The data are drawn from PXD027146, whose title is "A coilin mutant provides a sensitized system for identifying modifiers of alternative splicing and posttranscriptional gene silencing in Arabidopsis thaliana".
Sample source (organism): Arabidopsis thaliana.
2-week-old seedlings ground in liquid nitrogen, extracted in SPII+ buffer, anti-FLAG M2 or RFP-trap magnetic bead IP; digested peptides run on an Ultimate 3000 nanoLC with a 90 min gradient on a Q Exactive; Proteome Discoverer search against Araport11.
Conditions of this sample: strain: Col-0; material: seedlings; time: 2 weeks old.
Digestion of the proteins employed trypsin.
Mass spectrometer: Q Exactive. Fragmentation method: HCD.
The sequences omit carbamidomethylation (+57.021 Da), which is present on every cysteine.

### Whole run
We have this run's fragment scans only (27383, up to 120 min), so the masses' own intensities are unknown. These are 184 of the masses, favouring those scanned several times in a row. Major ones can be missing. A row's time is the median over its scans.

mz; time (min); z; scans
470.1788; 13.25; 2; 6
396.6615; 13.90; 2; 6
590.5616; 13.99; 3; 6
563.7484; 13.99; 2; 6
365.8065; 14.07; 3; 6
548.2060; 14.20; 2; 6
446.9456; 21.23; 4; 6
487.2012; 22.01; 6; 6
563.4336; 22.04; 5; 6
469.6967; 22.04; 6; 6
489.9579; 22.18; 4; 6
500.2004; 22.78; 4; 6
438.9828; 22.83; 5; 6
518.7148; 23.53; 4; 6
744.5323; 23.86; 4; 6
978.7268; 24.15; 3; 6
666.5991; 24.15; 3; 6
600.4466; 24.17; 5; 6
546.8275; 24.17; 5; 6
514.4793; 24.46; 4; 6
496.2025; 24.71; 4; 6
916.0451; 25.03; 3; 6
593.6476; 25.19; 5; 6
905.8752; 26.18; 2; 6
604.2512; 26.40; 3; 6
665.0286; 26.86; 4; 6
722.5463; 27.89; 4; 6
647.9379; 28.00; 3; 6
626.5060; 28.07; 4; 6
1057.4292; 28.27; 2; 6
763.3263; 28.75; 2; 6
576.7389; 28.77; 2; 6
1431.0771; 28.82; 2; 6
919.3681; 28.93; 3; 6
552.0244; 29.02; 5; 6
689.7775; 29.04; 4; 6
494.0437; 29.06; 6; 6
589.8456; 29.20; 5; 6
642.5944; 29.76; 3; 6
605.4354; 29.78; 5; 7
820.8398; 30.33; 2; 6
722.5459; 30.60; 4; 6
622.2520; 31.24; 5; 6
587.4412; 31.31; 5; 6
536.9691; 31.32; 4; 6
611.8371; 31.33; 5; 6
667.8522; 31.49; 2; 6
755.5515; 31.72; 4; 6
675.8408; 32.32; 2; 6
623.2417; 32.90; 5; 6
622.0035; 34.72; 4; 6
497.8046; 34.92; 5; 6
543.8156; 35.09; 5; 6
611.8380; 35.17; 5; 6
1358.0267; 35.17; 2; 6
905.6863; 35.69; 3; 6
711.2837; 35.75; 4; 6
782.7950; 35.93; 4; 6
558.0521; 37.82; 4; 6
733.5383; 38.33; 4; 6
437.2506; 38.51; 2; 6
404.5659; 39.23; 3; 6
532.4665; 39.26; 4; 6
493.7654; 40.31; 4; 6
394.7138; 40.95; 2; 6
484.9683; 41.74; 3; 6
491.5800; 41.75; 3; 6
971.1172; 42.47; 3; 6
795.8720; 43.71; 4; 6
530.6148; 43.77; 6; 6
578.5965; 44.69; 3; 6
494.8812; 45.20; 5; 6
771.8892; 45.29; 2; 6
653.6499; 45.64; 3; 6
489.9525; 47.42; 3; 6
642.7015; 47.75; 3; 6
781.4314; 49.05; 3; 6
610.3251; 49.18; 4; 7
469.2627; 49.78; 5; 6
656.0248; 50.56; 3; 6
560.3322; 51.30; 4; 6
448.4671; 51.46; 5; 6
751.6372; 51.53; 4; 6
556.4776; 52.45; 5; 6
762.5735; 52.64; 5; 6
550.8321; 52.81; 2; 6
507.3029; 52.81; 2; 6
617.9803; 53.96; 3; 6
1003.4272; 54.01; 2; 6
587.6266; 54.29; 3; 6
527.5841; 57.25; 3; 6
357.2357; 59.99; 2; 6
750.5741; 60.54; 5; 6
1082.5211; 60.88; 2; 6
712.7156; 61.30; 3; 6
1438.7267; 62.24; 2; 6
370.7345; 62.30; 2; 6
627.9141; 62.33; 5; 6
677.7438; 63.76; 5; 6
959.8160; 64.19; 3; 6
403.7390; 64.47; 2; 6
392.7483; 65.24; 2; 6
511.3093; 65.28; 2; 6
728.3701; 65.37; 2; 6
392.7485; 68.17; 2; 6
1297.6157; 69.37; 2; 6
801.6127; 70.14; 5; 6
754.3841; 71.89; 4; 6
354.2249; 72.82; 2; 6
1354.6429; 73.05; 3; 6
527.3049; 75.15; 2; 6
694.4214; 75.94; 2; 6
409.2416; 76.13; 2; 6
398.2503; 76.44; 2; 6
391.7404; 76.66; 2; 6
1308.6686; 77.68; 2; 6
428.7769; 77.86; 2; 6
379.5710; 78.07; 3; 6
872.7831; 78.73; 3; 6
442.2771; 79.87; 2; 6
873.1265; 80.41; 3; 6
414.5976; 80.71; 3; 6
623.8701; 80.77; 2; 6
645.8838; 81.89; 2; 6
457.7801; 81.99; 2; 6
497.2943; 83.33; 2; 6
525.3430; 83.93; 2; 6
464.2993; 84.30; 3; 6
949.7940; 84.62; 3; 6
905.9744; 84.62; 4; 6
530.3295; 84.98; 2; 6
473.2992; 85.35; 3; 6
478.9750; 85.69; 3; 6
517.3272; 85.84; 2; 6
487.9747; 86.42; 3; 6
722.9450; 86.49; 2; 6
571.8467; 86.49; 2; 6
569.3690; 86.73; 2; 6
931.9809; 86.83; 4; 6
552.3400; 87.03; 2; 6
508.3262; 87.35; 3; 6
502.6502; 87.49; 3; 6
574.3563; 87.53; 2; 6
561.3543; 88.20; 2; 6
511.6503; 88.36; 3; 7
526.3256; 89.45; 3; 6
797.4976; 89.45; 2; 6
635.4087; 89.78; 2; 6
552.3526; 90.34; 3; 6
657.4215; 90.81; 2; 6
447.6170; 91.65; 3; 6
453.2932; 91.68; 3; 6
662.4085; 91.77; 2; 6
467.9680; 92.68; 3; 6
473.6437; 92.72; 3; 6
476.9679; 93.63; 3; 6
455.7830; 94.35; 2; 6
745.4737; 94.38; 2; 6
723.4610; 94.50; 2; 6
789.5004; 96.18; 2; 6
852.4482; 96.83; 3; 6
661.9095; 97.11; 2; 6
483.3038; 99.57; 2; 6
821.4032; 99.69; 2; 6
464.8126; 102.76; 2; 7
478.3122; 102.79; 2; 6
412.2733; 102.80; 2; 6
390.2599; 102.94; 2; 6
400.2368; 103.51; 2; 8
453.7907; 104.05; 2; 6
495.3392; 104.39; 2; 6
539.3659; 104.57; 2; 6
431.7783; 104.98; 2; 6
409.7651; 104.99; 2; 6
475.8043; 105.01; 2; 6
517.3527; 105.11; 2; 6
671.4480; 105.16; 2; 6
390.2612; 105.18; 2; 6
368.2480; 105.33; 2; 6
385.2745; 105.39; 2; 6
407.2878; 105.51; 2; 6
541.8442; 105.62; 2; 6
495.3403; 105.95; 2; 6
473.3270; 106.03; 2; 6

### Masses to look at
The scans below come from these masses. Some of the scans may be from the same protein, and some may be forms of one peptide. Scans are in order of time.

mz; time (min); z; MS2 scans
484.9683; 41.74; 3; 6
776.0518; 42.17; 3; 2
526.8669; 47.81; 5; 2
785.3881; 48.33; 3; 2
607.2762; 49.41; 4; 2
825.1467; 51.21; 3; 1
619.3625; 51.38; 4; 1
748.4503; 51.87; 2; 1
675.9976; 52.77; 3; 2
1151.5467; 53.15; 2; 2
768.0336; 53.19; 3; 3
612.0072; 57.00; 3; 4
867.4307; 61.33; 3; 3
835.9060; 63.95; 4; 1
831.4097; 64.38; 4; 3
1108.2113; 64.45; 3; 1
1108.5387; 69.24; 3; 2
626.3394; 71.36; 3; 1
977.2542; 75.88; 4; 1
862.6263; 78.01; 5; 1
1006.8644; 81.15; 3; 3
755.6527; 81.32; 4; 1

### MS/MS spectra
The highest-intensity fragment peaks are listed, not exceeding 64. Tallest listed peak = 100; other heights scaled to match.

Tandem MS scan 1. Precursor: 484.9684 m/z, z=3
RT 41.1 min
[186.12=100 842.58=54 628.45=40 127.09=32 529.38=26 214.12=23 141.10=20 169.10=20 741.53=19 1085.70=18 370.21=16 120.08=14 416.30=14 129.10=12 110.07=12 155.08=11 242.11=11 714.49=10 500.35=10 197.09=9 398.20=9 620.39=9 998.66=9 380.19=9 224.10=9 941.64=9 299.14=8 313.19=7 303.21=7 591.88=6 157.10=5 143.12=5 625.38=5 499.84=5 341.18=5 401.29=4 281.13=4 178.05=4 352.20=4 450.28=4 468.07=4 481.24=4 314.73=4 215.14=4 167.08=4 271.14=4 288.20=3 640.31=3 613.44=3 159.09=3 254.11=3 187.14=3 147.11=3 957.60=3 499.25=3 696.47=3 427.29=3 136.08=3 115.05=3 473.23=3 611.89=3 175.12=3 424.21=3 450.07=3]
Peak identities: 127.09 -> internal-GP-CO; 129.10 -> y1-H2O; 147.11 -> y1; 155.08 -> internal-GP; 157.10 -> internal-VG; 186.12 -> a2; 187.14 -> internal-TI-CO; 197.09 -> b2-NH3; 214.12 -> b2; 215.14 -> internal-TI; 224.10 -> internal-GPS-H2O; 242.11 -> internal-GPS; 254.11 -> b3-NH3; 271.14 -> b3; 299.14 -> internal-GPSG; 303.21 -> y2; 314.73 -> y5^2; 341.18 -> internal-VGPS; 416.30 -> y3; 427.29 -> internal-TIVI; 499.84 -> y9^2; 529.38 -> y4; 591.88 -> y11^2; 611.89 -> y12-NH3^2; 620.39 -> y12^2; 628.45 -> y5; 741.53 -> y6; 842.58 -> y7; 941.64 -> y8; 998.66 -> y9; 1085.70 -> y10
Rank 1: NVGPSGVTIVIIRK
Conf.: almost certain, 99%
Source protein: Phosphoserine aminotransferase 1, chloroplastic (PSAT1, Q96255) (or a close relative)

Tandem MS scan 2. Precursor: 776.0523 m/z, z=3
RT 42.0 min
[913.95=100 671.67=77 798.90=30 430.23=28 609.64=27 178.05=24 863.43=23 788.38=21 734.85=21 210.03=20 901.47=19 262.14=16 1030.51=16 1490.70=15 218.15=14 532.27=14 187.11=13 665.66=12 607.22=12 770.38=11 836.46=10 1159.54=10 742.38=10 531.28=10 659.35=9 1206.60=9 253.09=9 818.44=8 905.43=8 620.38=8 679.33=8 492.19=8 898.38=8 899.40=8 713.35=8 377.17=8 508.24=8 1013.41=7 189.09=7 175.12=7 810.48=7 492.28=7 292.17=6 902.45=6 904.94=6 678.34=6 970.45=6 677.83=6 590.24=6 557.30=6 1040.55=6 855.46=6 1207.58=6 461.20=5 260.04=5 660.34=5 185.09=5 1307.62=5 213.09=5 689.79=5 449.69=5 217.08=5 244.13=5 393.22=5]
Peak identities: 189.09 -> a2; 217.08 -> b2; 218.15 -> y2; 393.22 -> internal-KYT; 430.23 -> y4; 461.20 -> internal-PSFE; 492.28 -> internal-YTKV; 508.24 -> b4; 531.28 -> y5; 590.24 -> internal-PSFEE; 713.35 -> b12^2; 770.38 -> prec-NH3^3; 788.38 -> y7; 818.44 -> b7-H2O; 836.46 -> b7; 901.47 -> y8; 1030.51 -> y9; 1159.54 -> y10; 1490.70 -> y13
Rank 1: SEKYTKVPSFEELEQTPDAK
Conf.: almost certain, 99%
Source protein: Phosphoserine aminotransferase 1, chloroplastic (PSAT1, Q96255)

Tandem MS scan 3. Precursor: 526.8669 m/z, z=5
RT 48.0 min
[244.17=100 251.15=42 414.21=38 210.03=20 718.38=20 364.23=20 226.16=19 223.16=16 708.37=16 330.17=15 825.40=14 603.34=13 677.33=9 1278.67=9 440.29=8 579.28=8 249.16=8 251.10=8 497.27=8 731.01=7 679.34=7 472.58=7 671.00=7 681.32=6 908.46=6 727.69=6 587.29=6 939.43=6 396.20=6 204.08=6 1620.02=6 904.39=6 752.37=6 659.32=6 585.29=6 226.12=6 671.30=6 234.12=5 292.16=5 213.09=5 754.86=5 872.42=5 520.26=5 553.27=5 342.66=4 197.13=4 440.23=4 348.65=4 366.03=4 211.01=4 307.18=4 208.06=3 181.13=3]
Peak identities: 197.13 -> internal-PV; 223.16 -> internal-LH-CO; 226.16 -> y2-H2O; 244.17 -> y2; 249.16 -> a2; 251.15 -> internal-LH; 364.23 -> internal-LHI; 396.20 -> b3-H2O; 414.21 -> b3; 440.29 -> y4; 472.58 -> y12^3; 497.27 -> y8^2; 603.34 -> y5; 708.37 -> y12^2; 718.38 -> y6; 731.01 -> b18^3; 754.86 -> b13^2; 872.42 -> b7; 1278.67 -> y11
Rank 1: YLHICANETIHGVEFKDYPVPK
Conf.: highly likely, 90%
Source protein: Phosphoserine aminotransferase 1, chloroplastic (PSAT1, Q96255)

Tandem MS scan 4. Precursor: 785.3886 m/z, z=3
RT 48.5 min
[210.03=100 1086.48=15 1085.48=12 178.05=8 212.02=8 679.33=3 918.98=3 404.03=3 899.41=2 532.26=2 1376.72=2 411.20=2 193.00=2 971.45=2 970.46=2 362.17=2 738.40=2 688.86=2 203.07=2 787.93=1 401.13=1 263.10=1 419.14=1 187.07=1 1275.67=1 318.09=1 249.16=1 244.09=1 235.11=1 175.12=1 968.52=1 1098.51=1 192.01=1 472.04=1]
Peak identities: 203.07 -> b2; 318.09 -> b3; 401.13 -> b4-H2O; 419.14 -> b4; 688.86 -> y13^2; 738.40 -> y14^2; 787.93 -> y15^2; 918.98 -> y17^2; 968.52 -> y18^2; 1275.67 -> y12; 1376.72 -> y13
Rank 1: SDDTVDFVVTGSWGDKAVKEAK
Conf.: highly likely, 90%
Source protein: Phosphoserine aminotransferase 1, chloroplastic (PSAT1, Q96255)

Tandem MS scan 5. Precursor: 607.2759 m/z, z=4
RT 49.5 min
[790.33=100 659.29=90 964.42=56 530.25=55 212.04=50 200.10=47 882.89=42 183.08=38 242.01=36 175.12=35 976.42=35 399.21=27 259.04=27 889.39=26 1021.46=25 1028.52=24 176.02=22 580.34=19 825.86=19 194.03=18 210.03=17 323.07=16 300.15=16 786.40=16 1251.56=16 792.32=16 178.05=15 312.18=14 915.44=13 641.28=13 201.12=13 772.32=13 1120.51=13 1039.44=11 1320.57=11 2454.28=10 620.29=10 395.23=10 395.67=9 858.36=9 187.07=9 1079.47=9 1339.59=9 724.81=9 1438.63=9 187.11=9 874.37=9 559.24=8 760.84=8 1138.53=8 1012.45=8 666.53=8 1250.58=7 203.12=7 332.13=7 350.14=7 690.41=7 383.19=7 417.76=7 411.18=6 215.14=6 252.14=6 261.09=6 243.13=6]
Peak identities: 175.12 -> y1; 183.08 -> b2-NH3; 187.07 -> internal-AD; 187.11 -> internal-SV; 200.10 -> b2; 261.09 -> internal-ME; 300.15 -> internal-ADL; 312.18 -> y2; 395.67 -> y6^2; 399.21 -> y3; 530.25 -> y4; 620.29 -> internal-YNWR; 641.28 -> y5-H2O; 659.29 -> y5; 760.84 -> b14-NH3^2; 772.32 -> y6-H2O; 790.33 -> y6; 825.86 -> y14^2; 874.37 -> y15-NH3^2; 882.89 -> y15^2; 889.39 -> y7; 964.42 -> y16^2; 976.42 -> y8; 1012.45 -> y17-NH3^2
Rank 1: AQADLYNWRGSGMSVMEMSHR
Conf.: almost certain, 99%
Source protein: Phosphoserine aminotransferase 1, chloroplastic (PSAT1, Q96255)

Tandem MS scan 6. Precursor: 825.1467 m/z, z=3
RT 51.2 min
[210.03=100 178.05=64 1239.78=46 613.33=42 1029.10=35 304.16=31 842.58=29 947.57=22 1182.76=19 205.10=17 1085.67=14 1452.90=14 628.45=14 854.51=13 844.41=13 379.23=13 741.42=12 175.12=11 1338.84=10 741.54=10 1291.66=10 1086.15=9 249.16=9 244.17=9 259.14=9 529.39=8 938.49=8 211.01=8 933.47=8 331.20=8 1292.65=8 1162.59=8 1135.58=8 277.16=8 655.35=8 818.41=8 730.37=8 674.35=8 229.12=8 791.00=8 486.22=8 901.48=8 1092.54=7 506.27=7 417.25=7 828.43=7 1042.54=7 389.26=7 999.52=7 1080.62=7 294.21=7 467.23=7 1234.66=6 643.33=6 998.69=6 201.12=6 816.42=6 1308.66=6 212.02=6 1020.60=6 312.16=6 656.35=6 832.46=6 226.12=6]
Relative to scan 1, this peptide measures about 1020.53 Da heavier. Shared peaks include that scan's y4, y5, y6 and y7. Moved by the same mass: scan 1's b2 to 1234.66 (b12 here), b3 to 1291.66 (b13 here).
Peak identities: 205.10 -> b2; 304.16 -> b3; 389.26 -> a4; 417.25 -> b4; 529.39 -> y4; 628.45 -> y5; 741.54 -> y6; 791.00 -> y15^2; 816.42 -> b17^2; 842.58 -> y7; 947.57 -> y19^2; 998.69 -> y9; 1020.60 -> y20-NH3^2; 1029.10 -> y20^2; 1135.58 -> b11; 1182.76 -> y11; 1234.66 -> b12; 1239.78 -> y12; 1291.66 -> b13; 1338.84 -> y13; 1452.90 -> y14
Rank 1: FGVIYGGAQKNVGPSGVTIVIIRK
Conf.: almost certain, 99%
Source protein: Phosphoserine aminotransferase 1, chloroplastic (PSAT1, Q96255)

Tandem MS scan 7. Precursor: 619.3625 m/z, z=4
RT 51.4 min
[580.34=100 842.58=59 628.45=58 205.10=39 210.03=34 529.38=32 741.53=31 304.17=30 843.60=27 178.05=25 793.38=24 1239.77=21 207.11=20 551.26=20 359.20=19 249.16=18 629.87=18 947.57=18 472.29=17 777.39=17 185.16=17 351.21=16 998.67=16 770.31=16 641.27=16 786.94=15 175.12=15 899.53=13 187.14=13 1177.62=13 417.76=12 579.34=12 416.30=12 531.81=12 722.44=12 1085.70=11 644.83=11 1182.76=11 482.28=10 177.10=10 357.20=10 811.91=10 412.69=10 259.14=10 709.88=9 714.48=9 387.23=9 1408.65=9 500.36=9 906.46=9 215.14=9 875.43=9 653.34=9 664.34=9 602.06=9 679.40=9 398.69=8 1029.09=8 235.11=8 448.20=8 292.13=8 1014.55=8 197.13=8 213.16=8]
Peak identities: 177.10 -> a2; 205.10 -> b2; 304.17 -> b3; 416.30 -> y3; 529.38 -> y4; 628.45 -> y5; 741.53 -> y6; 842.58 -> y7; 875.43 -> b9-H2O; 947.57 -> y19^2; 998.67 -> y9; 1029.09 -> y20^2; 1085.70 -> y10; 1182.76 -> y11; 1239.77 -> y12
Rank 1: FGVIYGGAQKNVGPSGVTIVIIRK as its M+1 isotope
Conf.: almost certain, 99%
Source protein: Phosphoserine aminotransferase 1, chloroplastic (PSAT1, Q96255)

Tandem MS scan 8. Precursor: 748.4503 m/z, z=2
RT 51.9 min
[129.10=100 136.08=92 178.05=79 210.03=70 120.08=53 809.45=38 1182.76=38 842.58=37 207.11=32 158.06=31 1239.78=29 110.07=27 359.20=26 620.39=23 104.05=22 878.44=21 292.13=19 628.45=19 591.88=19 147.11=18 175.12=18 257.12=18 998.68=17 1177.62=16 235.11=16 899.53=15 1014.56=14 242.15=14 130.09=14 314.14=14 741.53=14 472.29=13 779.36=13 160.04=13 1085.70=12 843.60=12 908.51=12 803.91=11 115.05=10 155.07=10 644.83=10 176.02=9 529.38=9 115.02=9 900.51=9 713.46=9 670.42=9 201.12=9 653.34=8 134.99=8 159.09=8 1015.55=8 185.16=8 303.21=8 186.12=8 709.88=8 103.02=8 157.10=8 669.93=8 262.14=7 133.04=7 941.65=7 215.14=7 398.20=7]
Relative to scan 1, the neutral mass is about 43.00 Da heavier. The peaks in common include scan 1's y5, y6, y7, y8, y9, y10, y11^2 and y12^2. Moved by the same mass: that scan's b2 to 257.12, b3 to 314.14.
Peak identities: 129.10 -> y1-H2O; 130.09 -> y1-NH3; 147.11 -> y1; 158.06 -> b1; 257.12 -> b2; 303.21 -> y2; 314.14 -> b3; 529.38 -> y4; 591.88 -> y11^2; 620.39 -> y12^2; 628.45 -> y5; 669.93 -> y13^2; 670.42 -> y13^2 iso1; 741.53 -> y6; 842.58 -> y7; 941.65 -> y8; 998.68 -> y9; 1085.70 -> y10; 1182.76 -> y11; 1239.78 -> y12
Rank 1: [+43.0058]-NVGPSGVTIVIIRK
Conf.: highly likely, 90%
Source protein: Phosphoserine aminotransferase 1, chloroplastic (PSAT1, Q96255) (or a close relative)

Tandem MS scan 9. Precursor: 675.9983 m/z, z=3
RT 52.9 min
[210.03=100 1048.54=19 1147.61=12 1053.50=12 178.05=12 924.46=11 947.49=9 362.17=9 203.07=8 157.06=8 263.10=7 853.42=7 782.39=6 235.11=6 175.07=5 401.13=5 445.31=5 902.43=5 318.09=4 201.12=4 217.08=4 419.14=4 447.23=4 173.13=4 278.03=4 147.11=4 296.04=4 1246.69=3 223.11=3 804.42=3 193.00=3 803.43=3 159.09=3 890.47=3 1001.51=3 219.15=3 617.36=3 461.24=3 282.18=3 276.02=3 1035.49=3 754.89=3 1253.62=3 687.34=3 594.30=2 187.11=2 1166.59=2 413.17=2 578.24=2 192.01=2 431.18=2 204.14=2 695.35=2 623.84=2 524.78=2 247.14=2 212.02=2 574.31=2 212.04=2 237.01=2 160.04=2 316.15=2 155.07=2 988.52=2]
Compared with scan 4, this peptide measures about 328.17 Da lighter. The peaks in common include that scan's b2, b3 and b4. Shifted by that mass, divided by the ion's charge: scan 4's y12 to 947.49 (y9 here), y13 to 1048.54 (y10 here), y13^2 to 524.78 (y10^2 here), y14^2 to 574.31 (y11^2 here), y15^2 to 623.84 (y12^2 here).
Peak identities: 147.11 -> y1; 159.09 -> Imm-W; 175.07 -> a2; 203.07 -> b2; 316.15 -> internal-DTV; 318.09 -> b3; 362.17 -> internal-VDF; 401.13 -> b4-H2O; 419.14 -> b4; 431.18 -> internal-DDTV; 445.31 -> y4; 461.24 -> internal-VDFV; 524.78 -> y10^2; 574.31 -> y11^2; 617.36 -> y6; 623.84 -> y12^2; 754.89 -> y14^2; 803.43 -> y7; 804.42 -> y15^2; 890.47 -> y8; 947.49 -> y9; 1048.54 -> y10; 1147.61 -> y11; 1246.69 -> y12
Rank 1: SDDTVDFVVTGSWGDKAVK
Conf.: almost certain, 99%
Source protein: Phosphoserine aminotransferase 1, chloroplastic (PSAT1, Q96255)
Further peaks fit a co-eluting peptide: VSIEAASTFGWGK/2 at m/z 676.84, with 187.11 -> b2; 204.14 -> y2; 447.23 -> y4; 594.30 -> y5; 695.35 -> y6; 782.39 -> y7; 853.42 -> y8; 924.46 -> y9; 1053.50 -> y10; 1166.59 -> y11; 1253.62 -> y12

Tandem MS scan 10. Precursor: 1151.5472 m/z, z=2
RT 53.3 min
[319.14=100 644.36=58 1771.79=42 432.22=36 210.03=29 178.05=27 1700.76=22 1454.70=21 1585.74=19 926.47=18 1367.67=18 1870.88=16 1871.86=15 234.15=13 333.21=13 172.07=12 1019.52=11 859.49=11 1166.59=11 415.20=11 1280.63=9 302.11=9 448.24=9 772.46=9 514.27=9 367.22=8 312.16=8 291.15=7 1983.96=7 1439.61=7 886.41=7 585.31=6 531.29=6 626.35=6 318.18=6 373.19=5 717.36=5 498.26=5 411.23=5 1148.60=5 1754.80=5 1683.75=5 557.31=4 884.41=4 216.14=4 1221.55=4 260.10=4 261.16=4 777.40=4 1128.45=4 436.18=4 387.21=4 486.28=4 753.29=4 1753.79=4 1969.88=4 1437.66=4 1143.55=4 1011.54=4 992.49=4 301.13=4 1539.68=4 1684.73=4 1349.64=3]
Peak identities: 172.07 -> b2; 216.14 -> y2-H2O; 234.15 -> y2; 261.16 -> internal-FL; 291.15 -> a3; 301.13 -> b3-H2O; 302.11 -> b3-NH3; 312.16 -> internal-PVD; 318.18 -> internal-GFL; 319.14 -> b3; 333.21 -> y3; 411.23 -> internal-PVDV; 415.20 -> b4-NH3; 432.22 -> b4; 436.18 -> internal-SSNF; 448.24 -> y4; 498.26 -> internal-PVDVS; 514.27 -> b5-NH3; 531.29 -> b5; 585.31 -> b6-NH3; 626.35 -> y6-H2O; 644.36 -> y6; 717.36 -> b7; 772.46 -> y7; 859.49 -> y8; 886.41 -> y16^2; 992.49 -> y18^2; 1019.52 -> y9; 1166.59 -> y10; 1280.63 -> y11; 1367.67 -> y12; 1437.66 -> y13-NH3; 1454.70 -> y13; 1585.74 -> y14; 1683.75 -> y15-NH3; 1700.76 -> y15; 1753.79 -> y16-H2O; 1754.80 -> y16-H2O iso1; 1771.79 -> y16; 1870.88 -> y17; 1969.88 -> b18; 1983.96 -> y18
Rank 1: NGFLVADMSSNFCSKPVDVSK
Conf.: almost certain, 99%
Source protein: Phosphoserine aminotransferase 1, chloroplastic (PSAT1, Q96255)

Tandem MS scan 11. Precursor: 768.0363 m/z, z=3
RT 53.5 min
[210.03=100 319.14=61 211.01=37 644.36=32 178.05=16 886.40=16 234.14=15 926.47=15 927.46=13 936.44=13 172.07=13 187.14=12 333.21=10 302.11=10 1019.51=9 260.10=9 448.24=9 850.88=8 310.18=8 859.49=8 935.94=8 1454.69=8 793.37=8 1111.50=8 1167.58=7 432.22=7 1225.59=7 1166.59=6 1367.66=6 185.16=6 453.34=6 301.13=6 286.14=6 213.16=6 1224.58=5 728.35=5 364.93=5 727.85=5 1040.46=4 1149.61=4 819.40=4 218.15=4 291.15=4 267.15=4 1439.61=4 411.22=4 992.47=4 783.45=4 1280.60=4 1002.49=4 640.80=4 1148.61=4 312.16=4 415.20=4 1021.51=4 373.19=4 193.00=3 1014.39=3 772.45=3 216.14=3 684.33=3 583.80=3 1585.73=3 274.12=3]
The same neutral mass as scan 10, at another charge and at about the same time. Shared peaks include scan 10's y8, y9, y10, y12, y13, y14, y16^2 and y18^2.
Peak identities: 172.07 -> b2; 185.16 -> internal-LV-CO; 213.16 -> internal-LV; 216.14 -> y2-H2O; 234.14 -> y2; 286.14 -> internal-VAD; 291.15 -> a3; 301.13 -> b3-H2O; 302.11 -> b3-NH3; 312.16 -> internal-PVD; 319.14 -> b3; 333.21 -> y3; 411.22 -> internal-PVDV; 415.20 -> b4-NH3; 432.22 -> b4; 448.24 -> y4; 583.80 -> y10^2; 644.36 -> y6; 684.33 -> y12^2; 727.85 -> y13^2; 728.35 -> y13^2 iso1; 772.45 -> y7; 793.37 -> y14^2; 850.88 -> y15^2; 859.49 -> y8; 886.40 -> y16^2; 935.94 -> y17^2; 936.44 -> y17^2 iso1; 992.47 -> y18^2; 1002.49 -> y9-NH3; 1019.51 -> y9; 1166.59 -> y10; 1167.58 -> y10 iso1; 1367.66 -> y12; 1454.69 -> y13; 1585.73 -> y14
Rank 1: NGFLVADMSSNFCSKPVDVSK
Conf.: almost certain, 99%
Source protein: Phosphoserine aminotransferase 1, chloroplastic (PSAT1, Q96255)

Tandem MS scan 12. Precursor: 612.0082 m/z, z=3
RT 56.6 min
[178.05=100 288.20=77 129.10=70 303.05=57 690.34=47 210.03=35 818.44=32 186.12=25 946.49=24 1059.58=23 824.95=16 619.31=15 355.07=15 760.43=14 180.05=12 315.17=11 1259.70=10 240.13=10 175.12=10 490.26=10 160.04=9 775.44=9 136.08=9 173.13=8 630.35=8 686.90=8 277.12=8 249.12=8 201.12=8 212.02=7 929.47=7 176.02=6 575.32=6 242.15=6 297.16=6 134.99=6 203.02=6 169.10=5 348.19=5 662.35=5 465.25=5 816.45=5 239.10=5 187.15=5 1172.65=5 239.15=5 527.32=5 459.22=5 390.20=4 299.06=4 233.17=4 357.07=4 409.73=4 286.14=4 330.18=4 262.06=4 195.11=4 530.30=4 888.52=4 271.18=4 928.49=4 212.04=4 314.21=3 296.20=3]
Peak identities: 169.10 -> b2-NH3; 173.13 -> internal-LS-CO; 175.12 -> y1; 186.12 -> b2; 201.12 -> internal-LS; 242.15 -> internal-IQ; 249.12 -> internal-EF-CO; 271.18 -> y2-NH3; 277.12 -> internal-EF; 288.20 -> y2; 296.20 -> internal-LSI-H2O; 297.16 -> b3-H2O; 314.21 -> internal-LSI; 315.17 -> b3; 330.18 -> internal-FLS-H2O; 348.19 -> internal-FLS; 390.20 -> internal-EFL; 409.73 -> y7^2; 465.25 -> y8-NH3^2; 490.26 -> y4; 530.30 -> y9^2; 575.32 -> b5; 619.31 -> y5; 630.35 -> y11^2; 662.35 -> b6; 686.90 -> y12^2; 690.34 -> y6; 760.43 -> y13^2; 775.44 -> b7; 818.44 -> y7; 824.95 -> y14^2; 888.52 -> b8; 928.49 -> y8-H2O; 929.47 -> y8-NH3; 946.49 -> y8; 1059.58 -> y9; 1172.65 -> y10; 1259.70 -> y11
Rank 1: GKEFLSIIQKAESDLR
Conf.: almost certain, 99%
Source protein: Phosphoserine aminotransferase 1, chloroplastic (PSAT1, Q96255) (or a close relative)

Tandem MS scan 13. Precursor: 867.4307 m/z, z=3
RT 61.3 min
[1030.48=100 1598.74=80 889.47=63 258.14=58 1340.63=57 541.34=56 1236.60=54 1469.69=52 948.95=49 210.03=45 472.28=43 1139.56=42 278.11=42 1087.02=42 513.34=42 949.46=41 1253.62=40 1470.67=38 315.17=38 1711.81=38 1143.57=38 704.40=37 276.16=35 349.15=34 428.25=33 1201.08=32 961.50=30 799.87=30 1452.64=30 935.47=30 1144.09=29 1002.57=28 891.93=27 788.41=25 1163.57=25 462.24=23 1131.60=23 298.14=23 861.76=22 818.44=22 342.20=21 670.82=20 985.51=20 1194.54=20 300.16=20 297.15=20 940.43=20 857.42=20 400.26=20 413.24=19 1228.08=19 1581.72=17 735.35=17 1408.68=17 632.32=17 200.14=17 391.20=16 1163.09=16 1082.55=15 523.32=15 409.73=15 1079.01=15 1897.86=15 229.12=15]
Peak identities: 200.14 -> b2; 229.12 -> internal-DL; 258.14 -> y2-H2O; 276.16 -> y2; 278.11 -> internal-YN; 297.15 -> b3-H2O; 298.14 -> b3-NH3; 300.16 -> internal-ADL; 315.17 -> b3; 342.20 -> internal-DLL; 349.15 -> internal-YNA; 391.20 -> internal-LYN; 400.26 -> a4; 409.73 -> b7^2; 413.24 -> internal-ADLL; 428.25 -> b4; 462.24 -> internal-LYNA; 472.28 -> y4; 513.34 -> a5; 523.32 -> b5-H2O; 541.34 -> b5; 632.32 -> y5; 670.82 -> y11^2; 704.40 -> b6; 735.35 -> y12^2; 788.41 -> y6; 799.87 -> y13^2; 818.44 -> b7; 861.76 -> prec-NH3^3; 889.47 -> b8; 891.93 -> y15^2; 935.47 -> y7; 940.43 -> y16-NH3^2; 948.95 -> y16^2; 1002.57 -> b9; 1030.48 -> y17^2; 1082.55 -> y8; 1087.02 -> y18^2; 1131.60 -> b10; 1139.56 -> y9; 1143.57 -> y19^2; 1163.09 -> b20^2; 1201.08 -> y20^2; 1228.08 -> y21-NH3^2; 1236.60 -> y21^2; 1253.62 -> y10; 1340.63 -> y11; 1452.64 -> y12-NH3; 1469.69 -> y12; 1581.72 -> y13-NH3; 1598.74 -> y13; 1711.81 -> y14
Rank 1: KADLLYNAIEESNGFFRCPVEK
Conf.: almost certain, 99%
Source protein: Phosphoserine aminotransferase 1, chloroplastic (PSAT1, Q96255)

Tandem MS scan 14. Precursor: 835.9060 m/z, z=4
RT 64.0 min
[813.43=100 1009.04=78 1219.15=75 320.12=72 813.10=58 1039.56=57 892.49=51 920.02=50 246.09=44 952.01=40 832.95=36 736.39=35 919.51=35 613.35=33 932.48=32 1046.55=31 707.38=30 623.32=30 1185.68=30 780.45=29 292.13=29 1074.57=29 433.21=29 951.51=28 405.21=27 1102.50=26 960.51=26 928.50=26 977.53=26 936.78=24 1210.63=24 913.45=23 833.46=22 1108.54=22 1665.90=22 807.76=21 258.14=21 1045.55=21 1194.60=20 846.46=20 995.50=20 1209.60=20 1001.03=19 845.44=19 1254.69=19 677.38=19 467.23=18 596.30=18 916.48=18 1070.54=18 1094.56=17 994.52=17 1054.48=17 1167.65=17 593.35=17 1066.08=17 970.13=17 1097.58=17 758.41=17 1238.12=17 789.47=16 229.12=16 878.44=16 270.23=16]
Peak identities: 258.14 -> y2-NH3; 292.13 -> a3; 320.12 -> b3; 405.21 -> a4; 433.21 -> b4; 623.32 -> y6; 677.38 -> y13^2; 736.39 -> y7; 832.95 -> y16^2; 892.49 -> y9; 936.78 -> y26^3; 1039.56 -> y10; 1167.65 -> y11; 1194.60 -> y22^2; 1238.12 -> y23^2; 1254.69 -> y12
Rank 1: N[+0.9840]GFLVADM[+15.9949]SSNFCSKPVDVSKFGVIYGGAQK as its M+1 isotope
Conf.: highly likely, 90%
Source protein: Phosphoserine aminotransferase 1, chloroplastic (PSAT1, Q96255)

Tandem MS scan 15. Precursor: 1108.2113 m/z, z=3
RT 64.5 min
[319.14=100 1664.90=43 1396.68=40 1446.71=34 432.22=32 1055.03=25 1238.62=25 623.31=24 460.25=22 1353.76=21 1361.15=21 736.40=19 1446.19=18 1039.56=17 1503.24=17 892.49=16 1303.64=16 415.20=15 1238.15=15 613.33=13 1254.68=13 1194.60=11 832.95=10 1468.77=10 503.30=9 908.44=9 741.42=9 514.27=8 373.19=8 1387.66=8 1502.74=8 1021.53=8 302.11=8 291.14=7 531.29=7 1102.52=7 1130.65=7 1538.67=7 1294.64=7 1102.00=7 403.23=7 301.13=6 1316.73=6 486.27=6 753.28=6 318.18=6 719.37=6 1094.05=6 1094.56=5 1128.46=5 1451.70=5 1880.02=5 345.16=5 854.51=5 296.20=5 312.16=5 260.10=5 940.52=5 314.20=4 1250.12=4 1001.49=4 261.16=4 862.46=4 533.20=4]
Compared with scan 11, the neutral mass is about 1020.52 Da heavier. Recurring here: scan 11's b3 and b4. Shifted by that mass: that scan's y2 to 1254.68 (y12 here), y3 to 1353.76 (y13 here), y4 to 1468.77 (y14 here), y6 to 1664.90 (y16 here), y8 to 1880.02 (y18 here).
Peak identities: 261.16 -> internal-FL; 291.14 -> a3; 301.13 -> b3-H2O; 302.11 -> b3-NH3; 312.16 -> y6^2; 318.18 -> internal-GFL; 319.14 -> b3; 403.23 -> y4; 415.20 -> b4-NH3; 432.22 -> b4; 460.25 -> y5; 503.30 -> a5; 514.27 -> b5-NH3; 531.29 -> b5; 623.31 -> y6; 719.37 -> y7-NH3; 736.40 -> y7; 832.95 -> y16^2; 892.49 -> y9; 940.52 -> y18^2; 1039.56 -> y10; 1094.05 -> y20^2; 1102.52 -> prec-NH3^3; 1194.60 -> y22^2; 1254.68 -> y12; 1294.64 -> y24-H2O^2; 1303.64 -> y24^2; 1353.76 -> y13; 1361.15 -> y25^2; 1387.66 -> y26-H2O^2; 1396.68 -> y26^2; 1446.19 -> y27^2; 1451.70 -> b27-H2O^2; 1468.77 -> y14; 1502.74 -> y28^2; 1503.24 -> y28^2 iso1; 1664.90 -> y16; 1880.02 -> y18
Rank 1: NGFLVADMSSNFCSKPVDVSKFGVIYGGAQK
Conf.: almost certain, 99%
Source protein: Phosphoserine aminotransferase 1, chloroplastic (PSAT1, Q96255)

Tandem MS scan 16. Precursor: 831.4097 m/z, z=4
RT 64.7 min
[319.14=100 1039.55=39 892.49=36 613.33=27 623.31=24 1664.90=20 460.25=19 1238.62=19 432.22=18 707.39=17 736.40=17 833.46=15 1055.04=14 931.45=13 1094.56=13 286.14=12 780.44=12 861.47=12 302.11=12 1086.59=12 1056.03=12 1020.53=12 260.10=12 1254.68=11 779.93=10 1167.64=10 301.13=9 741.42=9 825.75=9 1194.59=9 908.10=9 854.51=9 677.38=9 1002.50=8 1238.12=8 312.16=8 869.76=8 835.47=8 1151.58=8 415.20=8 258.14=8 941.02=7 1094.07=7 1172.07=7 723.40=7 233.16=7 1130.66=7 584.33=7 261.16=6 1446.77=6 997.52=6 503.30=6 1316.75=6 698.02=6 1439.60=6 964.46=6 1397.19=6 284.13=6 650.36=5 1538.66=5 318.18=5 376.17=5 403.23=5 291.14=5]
The same neutral mass as scan 15, in a different charge state and at about the same time. Shared peaks include scan 15's y5, y6, y7, y9, y10, y12, y16 and y20^2.
Peak identities: 233.16 -> internal-FL-CO; 258.14 -> y2-NH3; 261.16 -> internal-FL; 286.14 -> internal-VAD; 291.14 -> a3; 301.13 -> b3-H2O; 302.11 -> b3-NH3; 312.16 -> internal-PVD; 318.18 -> internal-GFL; 319.14 -> b3; 376.17 -> internal-CSK; 403.23 -> y4; 415.20 -> b4-NH3; 432.22 -> b4; 460.25 -> y5; 584.33 -> y11^2; 623.31 -> y6; 677.38 -> y13^2; 736.40 -> y7; 825.75 -> y23^3; 835.47 -> y8; 892.49 -> y9; 931.45 -> y26^3; 964.46 -> y27^3; 1020.53 -> y19^2; 1039.55 -> y10; 1094.07 -> y20^2; 1094.56 -> y20^2 iso1; 1167.64 -> y11; 1238.12 -> y23^2; 1238.62 -> y23^2 iso1; 1254.68 -> y12; 1664.90 -> y16
Rank 1: NGFLVADMSSNFCSKPVDVSKFGVIYGGAQK
Conf.: almost certain, 99%
Source protein: Phosphoserine aminotransferase 1, chloroplastic (PSAT1, Q96255)

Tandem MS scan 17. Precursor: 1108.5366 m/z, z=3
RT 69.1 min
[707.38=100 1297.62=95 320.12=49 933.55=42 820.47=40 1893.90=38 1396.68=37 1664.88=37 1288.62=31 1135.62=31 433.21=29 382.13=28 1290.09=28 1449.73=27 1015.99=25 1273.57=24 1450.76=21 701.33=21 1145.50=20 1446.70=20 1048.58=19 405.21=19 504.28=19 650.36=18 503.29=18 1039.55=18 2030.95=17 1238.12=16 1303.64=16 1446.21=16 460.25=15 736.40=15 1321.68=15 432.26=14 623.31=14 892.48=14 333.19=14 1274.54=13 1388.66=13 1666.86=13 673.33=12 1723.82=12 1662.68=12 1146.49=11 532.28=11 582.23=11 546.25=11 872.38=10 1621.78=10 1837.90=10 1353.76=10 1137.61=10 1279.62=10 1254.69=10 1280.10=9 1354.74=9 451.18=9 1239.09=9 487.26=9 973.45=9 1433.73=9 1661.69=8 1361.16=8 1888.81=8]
Relative to scan 15, this peptide measures about 0.98 Da heavier. Shared peaks include scan 15's y10, y12, y13, y16, y24^2, y25^2, y26^2 and y27^2. Shifted by that mass: that scan's b3 to 320.12, b5 to 532.28.
Peak identities: 320.12 -> b3; 405.21 -> a4; 432.26 -> internal-KFGV; 433.21 -> b4; 460.25 -> y5; 504.28 -> a5; 532.28 -> b5; 623.31 -> y6; 736.40 -> y7; 892.48 -> y9; 1039.55 -> y10; 1238.12 -> y23^2; 1254.69 -> y12; 1303.64 -> y24^2; 1353.76 -> y13; 1361.16 -> y25^2; 1396.68 -> y26^2; 1446.21 -> y27^2; 1450.76 -> y14-H2O; 1664.88 -> y16
Rank 1: N[+0.9840]GFLVADMSSNFCSKPVDVSKFGVIYGGAQK
Conf.: highly likely, 85%
Next best: another sequence or form, less likely, 15%
Source protein: Phosphoserine aminotransferase 1, chloroplastic (PSAT1, Q96255)

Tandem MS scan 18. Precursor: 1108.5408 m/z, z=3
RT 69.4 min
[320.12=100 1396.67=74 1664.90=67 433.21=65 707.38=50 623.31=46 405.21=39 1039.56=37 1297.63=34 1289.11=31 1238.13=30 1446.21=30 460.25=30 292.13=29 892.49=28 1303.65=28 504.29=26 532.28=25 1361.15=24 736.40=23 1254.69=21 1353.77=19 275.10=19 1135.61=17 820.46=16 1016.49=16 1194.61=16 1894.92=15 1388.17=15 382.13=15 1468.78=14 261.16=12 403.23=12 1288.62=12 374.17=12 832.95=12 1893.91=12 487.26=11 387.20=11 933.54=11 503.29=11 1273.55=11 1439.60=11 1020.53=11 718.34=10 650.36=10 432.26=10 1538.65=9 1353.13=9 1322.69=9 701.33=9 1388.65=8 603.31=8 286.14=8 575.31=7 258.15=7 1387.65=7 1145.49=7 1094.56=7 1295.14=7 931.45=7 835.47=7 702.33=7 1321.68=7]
Same precursor as scan 17 and at about the same time. The peaks in common include scan 17's y12, y13, y16, y23^2, y24^2, y25^2, y26^2 and y27^2.
Peak identities: 258.15 -> y2-NH3; 261.16 -> internal-FL; 286.14 -> internal-VAD; 292.13 -> a3; 320.12 -> b3; 403.23 -> y4; 405.21 -> a4; 432.26 -> internal-KFGV; 433.21 -> b4; 460.25 -> y5; 532.28 -> b5; 603.31 -> b6; 623.31 -> y6; 718.34 -> b7; 736.40 -> y7; 832.95 -> y16^2; 835.47 -> y8; 892.49 -> y9; 1020.53 -> y19^2; 1039.56 -> y10; 1194.61 -> y22^2; 1238.13 -> y23^2; 1254.69 -> y12; 1295.14 -> y24-NH3^2; 1303.65 -> y24^2; 1353.77 -> y13; 1361.15 -> y25^2; 1387.65 -> y26-H2O^2; 1388.17 -> y26-NH3^2; 1396.67 -> y26^2; 1446.21 -> y27^2; 1468.78 -> y14; 1664.90 -> y16
Rank 1: N[+0.9840]GFLVADMSSNFCSKPVDVSKFGVIYGGAQK
Conf.: highly likely, 95%
Source protein: Phosphoserine aminotransferase 1, chloroplastic (PSAT1, Q96255)

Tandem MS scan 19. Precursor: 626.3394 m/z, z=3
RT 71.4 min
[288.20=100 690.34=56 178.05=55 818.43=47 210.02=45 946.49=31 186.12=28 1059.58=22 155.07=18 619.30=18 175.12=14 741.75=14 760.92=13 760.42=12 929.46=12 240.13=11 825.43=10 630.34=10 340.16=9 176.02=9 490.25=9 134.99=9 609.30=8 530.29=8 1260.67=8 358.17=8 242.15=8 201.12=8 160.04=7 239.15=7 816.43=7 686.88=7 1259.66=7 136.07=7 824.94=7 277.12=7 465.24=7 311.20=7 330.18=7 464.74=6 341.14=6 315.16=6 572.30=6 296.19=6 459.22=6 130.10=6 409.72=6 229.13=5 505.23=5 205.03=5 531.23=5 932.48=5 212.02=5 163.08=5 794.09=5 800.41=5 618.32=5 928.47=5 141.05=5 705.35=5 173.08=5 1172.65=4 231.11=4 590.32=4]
Against scan 12, this peptide measures about 42.99 Da heavier. Shared peaks include scan 12's y5, y6, y8, y10, y11^2, y12^2, y13^2 and y14^2. Shifted by that mass: that scan's b3 to 358.17, b5 to 618.32, b6 to 705.35, b7 to 818.43.
Peak identities: 175.12 -> y1; 201.12 -> internal-LS; 229.13 -> b2; 242.15 -> internal-IQ; 277.12 -> internal-EF; 288.20 -> y2; 330.18 -> a3; 340.16 -> b3-H2O; 341.14 -> b3-NH3; 358.17 -> b3; 409.72 -> b7^2; 464.74 -> y8-H2O^2; 465.24 -> y8-NH3^2; 490.25 -> y4; 505.23 -> b4; 530.29 -> b9^2; 590.32 -> a5; 618.32 -> b5; 619.30 -> y5; 630.34 -> y11^2; 686.88 -> y12^2; 690.34 -> y6; 705.35 -> b6; 760.42 -> y13^2; 760.92 -> y13^2 iso1; 800.41 -> y7-H2O; 816.43 -> y14-NH3^2; 818.43 -> b7; 824.94 -> y14^2; 825.43 -> y14^2 iso1; 928.47 -> y8-H2O; 929.46 -> y8-NH3; 946.49 -> y8; 1059.58 -> b9; 1172.65 -> y10; 1259.66 -> y11; 1260.67 -> y11 iso1
Rank 1: [+43.0058]-GKEFLSIIQKAESDLR
Conf.: more likely than not, 80%
Next best: GK[+43.0058]EFLSIIQKAESDLR, less likely, 5%; another sequence or form, less likely, 15%
These differ only in where the modification sits.
Source protein: Phosphoserine aminotransferase 1, chloroplastic (PSAT1, Q96255) (or a close relative)

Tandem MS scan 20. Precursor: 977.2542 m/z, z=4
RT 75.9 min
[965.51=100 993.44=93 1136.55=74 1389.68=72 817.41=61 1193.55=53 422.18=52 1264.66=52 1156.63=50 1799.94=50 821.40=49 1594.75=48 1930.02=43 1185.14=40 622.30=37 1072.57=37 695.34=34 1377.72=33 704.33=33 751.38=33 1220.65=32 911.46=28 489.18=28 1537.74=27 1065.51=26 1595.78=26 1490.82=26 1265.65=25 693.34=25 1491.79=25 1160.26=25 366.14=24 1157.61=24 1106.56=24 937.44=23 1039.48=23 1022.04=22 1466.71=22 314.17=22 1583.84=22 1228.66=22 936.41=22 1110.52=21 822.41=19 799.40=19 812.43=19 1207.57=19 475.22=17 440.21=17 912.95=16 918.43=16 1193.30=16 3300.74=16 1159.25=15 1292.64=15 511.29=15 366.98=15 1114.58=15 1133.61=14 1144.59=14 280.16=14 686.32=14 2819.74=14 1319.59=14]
Peak identities: 440.21 -> internal-PENV; 475.22 -> b6; 751.38 -> y5; 937.44 -> y7; 965.51 -> y16^2; 1022.04 -> y17^2; 1065.51 -> y8; 1072.57 -> y18^2; 1136.55 -> y9; 1144.59 -> b33^3; 1156.63 -> y20^2; 1185.14 -> y21^2; 1220.65 -> y22^2; 1264.66 -> y10; 1377.72 -> y11; 1466.71 -> b14; 1490.82 -> y12; 1537.74 -> b15; 1594.75 -> b16; 1930.02 -> y16
Rank 1: SGSVGSQERVFNFAAGPATLPENVLLKAQADLYNWR
Conf.: highly likely, 90%
Source protein: Phosphoserine aminotransferase 1, chloroplastic (PSAT1, Q96255)

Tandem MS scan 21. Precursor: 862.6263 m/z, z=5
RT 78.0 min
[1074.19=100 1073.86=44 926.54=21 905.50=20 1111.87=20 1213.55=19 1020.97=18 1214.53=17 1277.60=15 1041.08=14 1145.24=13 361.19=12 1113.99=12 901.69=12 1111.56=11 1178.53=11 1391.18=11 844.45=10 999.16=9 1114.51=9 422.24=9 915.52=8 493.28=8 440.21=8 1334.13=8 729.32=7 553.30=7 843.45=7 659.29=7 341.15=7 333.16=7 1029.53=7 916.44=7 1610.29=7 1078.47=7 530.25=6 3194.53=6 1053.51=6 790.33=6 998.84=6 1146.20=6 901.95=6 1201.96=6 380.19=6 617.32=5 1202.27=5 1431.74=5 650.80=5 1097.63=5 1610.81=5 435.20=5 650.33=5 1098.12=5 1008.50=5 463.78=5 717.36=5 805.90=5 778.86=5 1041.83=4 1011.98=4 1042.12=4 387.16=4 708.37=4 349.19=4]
Peak identities: 333.16 -> internal-NFA; 341.15 -> internal-PEN; 361.19 -> b3; 387.16 -> y6-NH3^2; 530.25 -> y4; 553.30 -> internal-PENVL; 650.33 -> b6; 659.29 -> y5; 790.33 -> y6; 1020.97 -> y17^2; 1073.86 -> y28^3; 1074.19 -> y28^3 iso1; 1078.47 -> y18^2; 1111.56 -> b31^3; 1113.99 -> y19^2; 1145.24 -> y30^3; 1213.55 -> y21^2; 1277.60 -> y22^2; 1334.13 -> y23^2; 1610.29 -> y28^2
Rank 1: VFNFAAGPATLPENVLLKAQADLYNWRGSGMSVMEMSHR as its M+1 isotope
Conf.: more likely than not, 80%
Next best: VFNFAAGPATLPEN[+0.9840]VLLKAQADLYNWRGSGMSVMEMSHR, less likely, 10%
A deamidated peptide is hard to tell from a heavier isotope of the unmodified one.
Source protein: Phosphoserine aminotransferase 1, chloroplastic (PSAT1, Q96255)

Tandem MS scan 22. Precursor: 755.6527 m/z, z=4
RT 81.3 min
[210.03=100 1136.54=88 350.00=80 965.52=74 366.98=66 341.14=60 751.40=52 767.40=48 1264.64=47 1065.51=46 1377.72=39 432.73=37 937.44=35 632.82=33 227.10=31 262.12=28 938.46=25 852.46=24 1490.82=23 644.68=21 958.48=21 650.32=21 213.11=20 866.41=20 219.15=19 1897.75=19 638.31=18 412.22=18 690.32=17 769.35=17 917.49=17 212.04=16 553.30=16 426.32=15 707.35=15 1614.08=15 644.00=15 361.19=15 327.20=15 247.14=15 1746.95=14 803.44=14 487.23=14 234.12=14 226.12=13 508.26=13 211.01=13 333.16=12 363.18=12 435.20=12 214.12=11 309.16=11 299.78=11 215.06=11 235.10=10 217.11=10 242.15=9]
Peak identities: 214.12 -> internal-NV; 219.15 -> a2; 226.12 -> internal-AGP; 227.10 -> internal-PE; 234.12 -> internal-FN-CO; 247.14 -> b2; 262.12 -> internal-FN; 327.20 -> internal-NVL; 333.16 -> internal-NFA; 341.14 -> internal-PEN; 361.19 -> b3; 508.26 -> b4; 553.30 -> internal-PENVL; 632.82 -> y10^2; 638.31 -> y4; 644.00 -> y16^3; 650.32 -> b6; 690.32 -> b7-NH3; 707.35 -> b7; 751.40 -> y5; 852.46 -> y14^2; 866.41 -> y6; 937.44 -> y7; 958.48 -> b10-H2O; 965.52 -> y16^2; 1065.51 -> y8; 1136.54 -> y9; 1264.64 -> y10; 1377.72 -> y11; 1490.82 -> y12
Rank 1: VFNFAAGPATLPENVLLKAQADLYNWR as its M+1 isotope
Conf.: almost certain, 99%
Source protein: Phosphoserine aminotransferase 1, chloroplastic (PSAT1, Q96255)

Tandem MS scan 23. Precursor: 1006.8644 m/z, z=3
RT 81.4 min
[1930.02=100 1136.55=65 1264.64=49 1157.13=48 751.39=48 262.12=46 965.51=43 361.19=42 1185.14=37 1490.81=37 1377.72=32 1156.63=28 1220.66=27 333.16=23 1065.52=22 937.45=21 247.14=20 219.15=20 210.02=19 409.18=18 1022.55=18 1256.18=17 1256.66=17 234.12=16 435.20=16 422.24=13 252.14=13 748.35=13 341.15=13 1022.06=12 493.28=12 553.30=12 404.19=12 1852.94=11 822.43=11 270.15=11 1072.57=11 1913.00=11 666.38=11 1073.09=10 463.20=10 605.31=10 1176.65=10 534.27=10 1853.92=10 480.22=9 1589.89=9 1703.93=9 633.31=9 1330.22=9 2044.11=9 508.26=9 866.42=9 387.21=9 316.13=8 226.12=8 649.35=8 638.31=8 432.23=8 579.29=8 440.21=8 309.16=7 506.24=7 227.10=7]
Compared with scan 20, the neutral mass is about 887.42 Da lighter. Shared peaks include scan 20's y12, y16, y16^2, y17^2, y18^2, y20^2, y21^2 and y22^2. Moved by the same mass: that scan's b14 to 579.29 (b5 here).
Peak identities: 219.15 -> a2; 226.12 -> internal-AGP; 227.10 -> internal-PE; 234.12 -> internal-FN-CO; 247.14 -> b2; 252.14 -> internal-PAT-H2O; 262.12 -> internal-FN; 270.15 -> internal-PAT; 333.16 -> internal-NFA; 341.15 -> internal-PEN; 361.19 -> b3; 404.19 -> internal-NFAA; 409.18 -> internal-FNF; 480.22 -> internal-FNFA; 508.26 -> b4; 553.30 -> internal-PENVL; 579.29 -> b5; 633.31 -> b6-NH3; 638.31 -> y4; 666.38 -> internal-PENVLL; 751.39 -> y5; 866.42 -> y6; 937.45 -> y7; 965.51 -> y16^2; 1022.06 -> y17^2; 1022.55 -> y17^2 iso1; 1065.52 -> y8; 1072.57 -> y18^2; 1136.55 -> y9; 1156.63 -> y20^2; 1157.13 -> y20^2 iso1; 1185.14 -> y21^2; 1220.66 -> y22^2; 1256.18 -> y23^2; 1264.64 -> y10; 1377.72 -> y11; 1490.81 -> y12; 1589.89 -> y13; 1703.93 -> y14; 1913.00 -> y16-NH3; 1930.02 -> y16
Rank 1: VFNFAAGPATLPENVLLKAQADLYNWR
Conf.: almost certain, 99%
Source protein: Phosphoserine aminotransferase 1, chloroplastic (PSAT1, Q96255)

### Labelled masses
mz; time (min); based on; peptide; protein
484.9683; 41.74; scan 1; NVGPSGVTIVIIRK; PSAT1 (or a close relative)
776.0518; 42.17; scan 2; SEKYTKVPSFEELEQTPDAK; PSAT1
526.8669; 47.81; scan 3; YLHICANETIHGVEFKDYPVPK; PSAT1
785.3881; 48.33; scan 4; SDDTVDFVVTGSWGDKAVKEAK; PSAT1
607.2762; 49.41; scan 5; AQADLYNWRGSGMSVMEMSHR; PSAT1
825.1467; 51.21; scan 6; FGVIYGGAQKNVGPSGVTIVIIRK; PSAT1
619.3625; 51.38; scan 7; FGVIYGGAQKNVGPSGVTIVIIRK as its M+1 isotope; PSAT1
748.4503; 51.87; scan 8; [+43.0058]-NVGPSGVTIVIIRK; PSAT1 (or a close relative)
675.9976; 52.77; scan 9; SDDTVDFVVTGSWGDKAVK; PSAT1
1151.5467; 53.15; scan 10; NGFLVADMSSNFCSKPVDVSK; PSAT1
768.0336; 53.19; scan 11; NGFLVADMSSNFCSKPVDVSK; PSAT1
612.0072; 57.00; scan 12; GKEFLSIIQKAESDLR; PSAT1 (or a close relative)
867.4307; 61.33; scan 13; KADLLYNAIEESNGFFRCPVEK; PSAT1
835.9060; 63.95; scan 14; N[+0.9840]GFLVADM[+15.9949]SSNFCSKPVDVSKFGVIYGGAQK as its M+1 isotope; PSAT1
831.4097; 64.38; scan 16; NGFLVADMSSNFCSKPVDVSKFGVIYGGAQK; PSAT1
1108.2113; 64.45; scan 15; NGFLVADMSSNFCSKPVDVSKFGVIYGGAQK; PSAT1
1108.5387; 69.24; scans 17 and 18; N[+0.9840]GFLVADMSSNFCSKPVDVSKFGVIYGGAQK; PSAT1
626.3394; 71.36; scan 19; [+43.0058]-GKEFLSIIQKAESDLR (site uncertain); PSAT1 (or a close relative)
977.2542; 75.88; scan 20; SGSVGSQERVFNFAAGPATLPENVLLKAQADLYNWR; PSAT1
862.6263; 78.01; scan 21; VFNFAAGPATLPENVLLKAQADLYNWRGSGMSVMEMSHR as its M+1 isotope (uncertain); PSAT1
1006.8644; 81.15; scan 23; VFNFAAGPATLPENVLLKAQADLYNWR; PSAT1
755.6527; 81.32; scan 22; VFNFAAGPATLPENVLLKAQADLYNWR as its M+1 isotope; PSAT1

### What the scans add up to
- Scans 1, 2, 3, 4, 5, 6, 7, 8, 9, 10, 11, 12, 13, 14, 15, 16, 17, 18, 19, 20, 21, 22 and 23: 14 peptides of Phosphoserine aminotransferase 1, chloroplastic (PSAT1, Q96255). These scans cover residues 64-127, 159-180, 193-279 and 339-360 of its 430 residues. 2 of the peptides could also come from a close relative.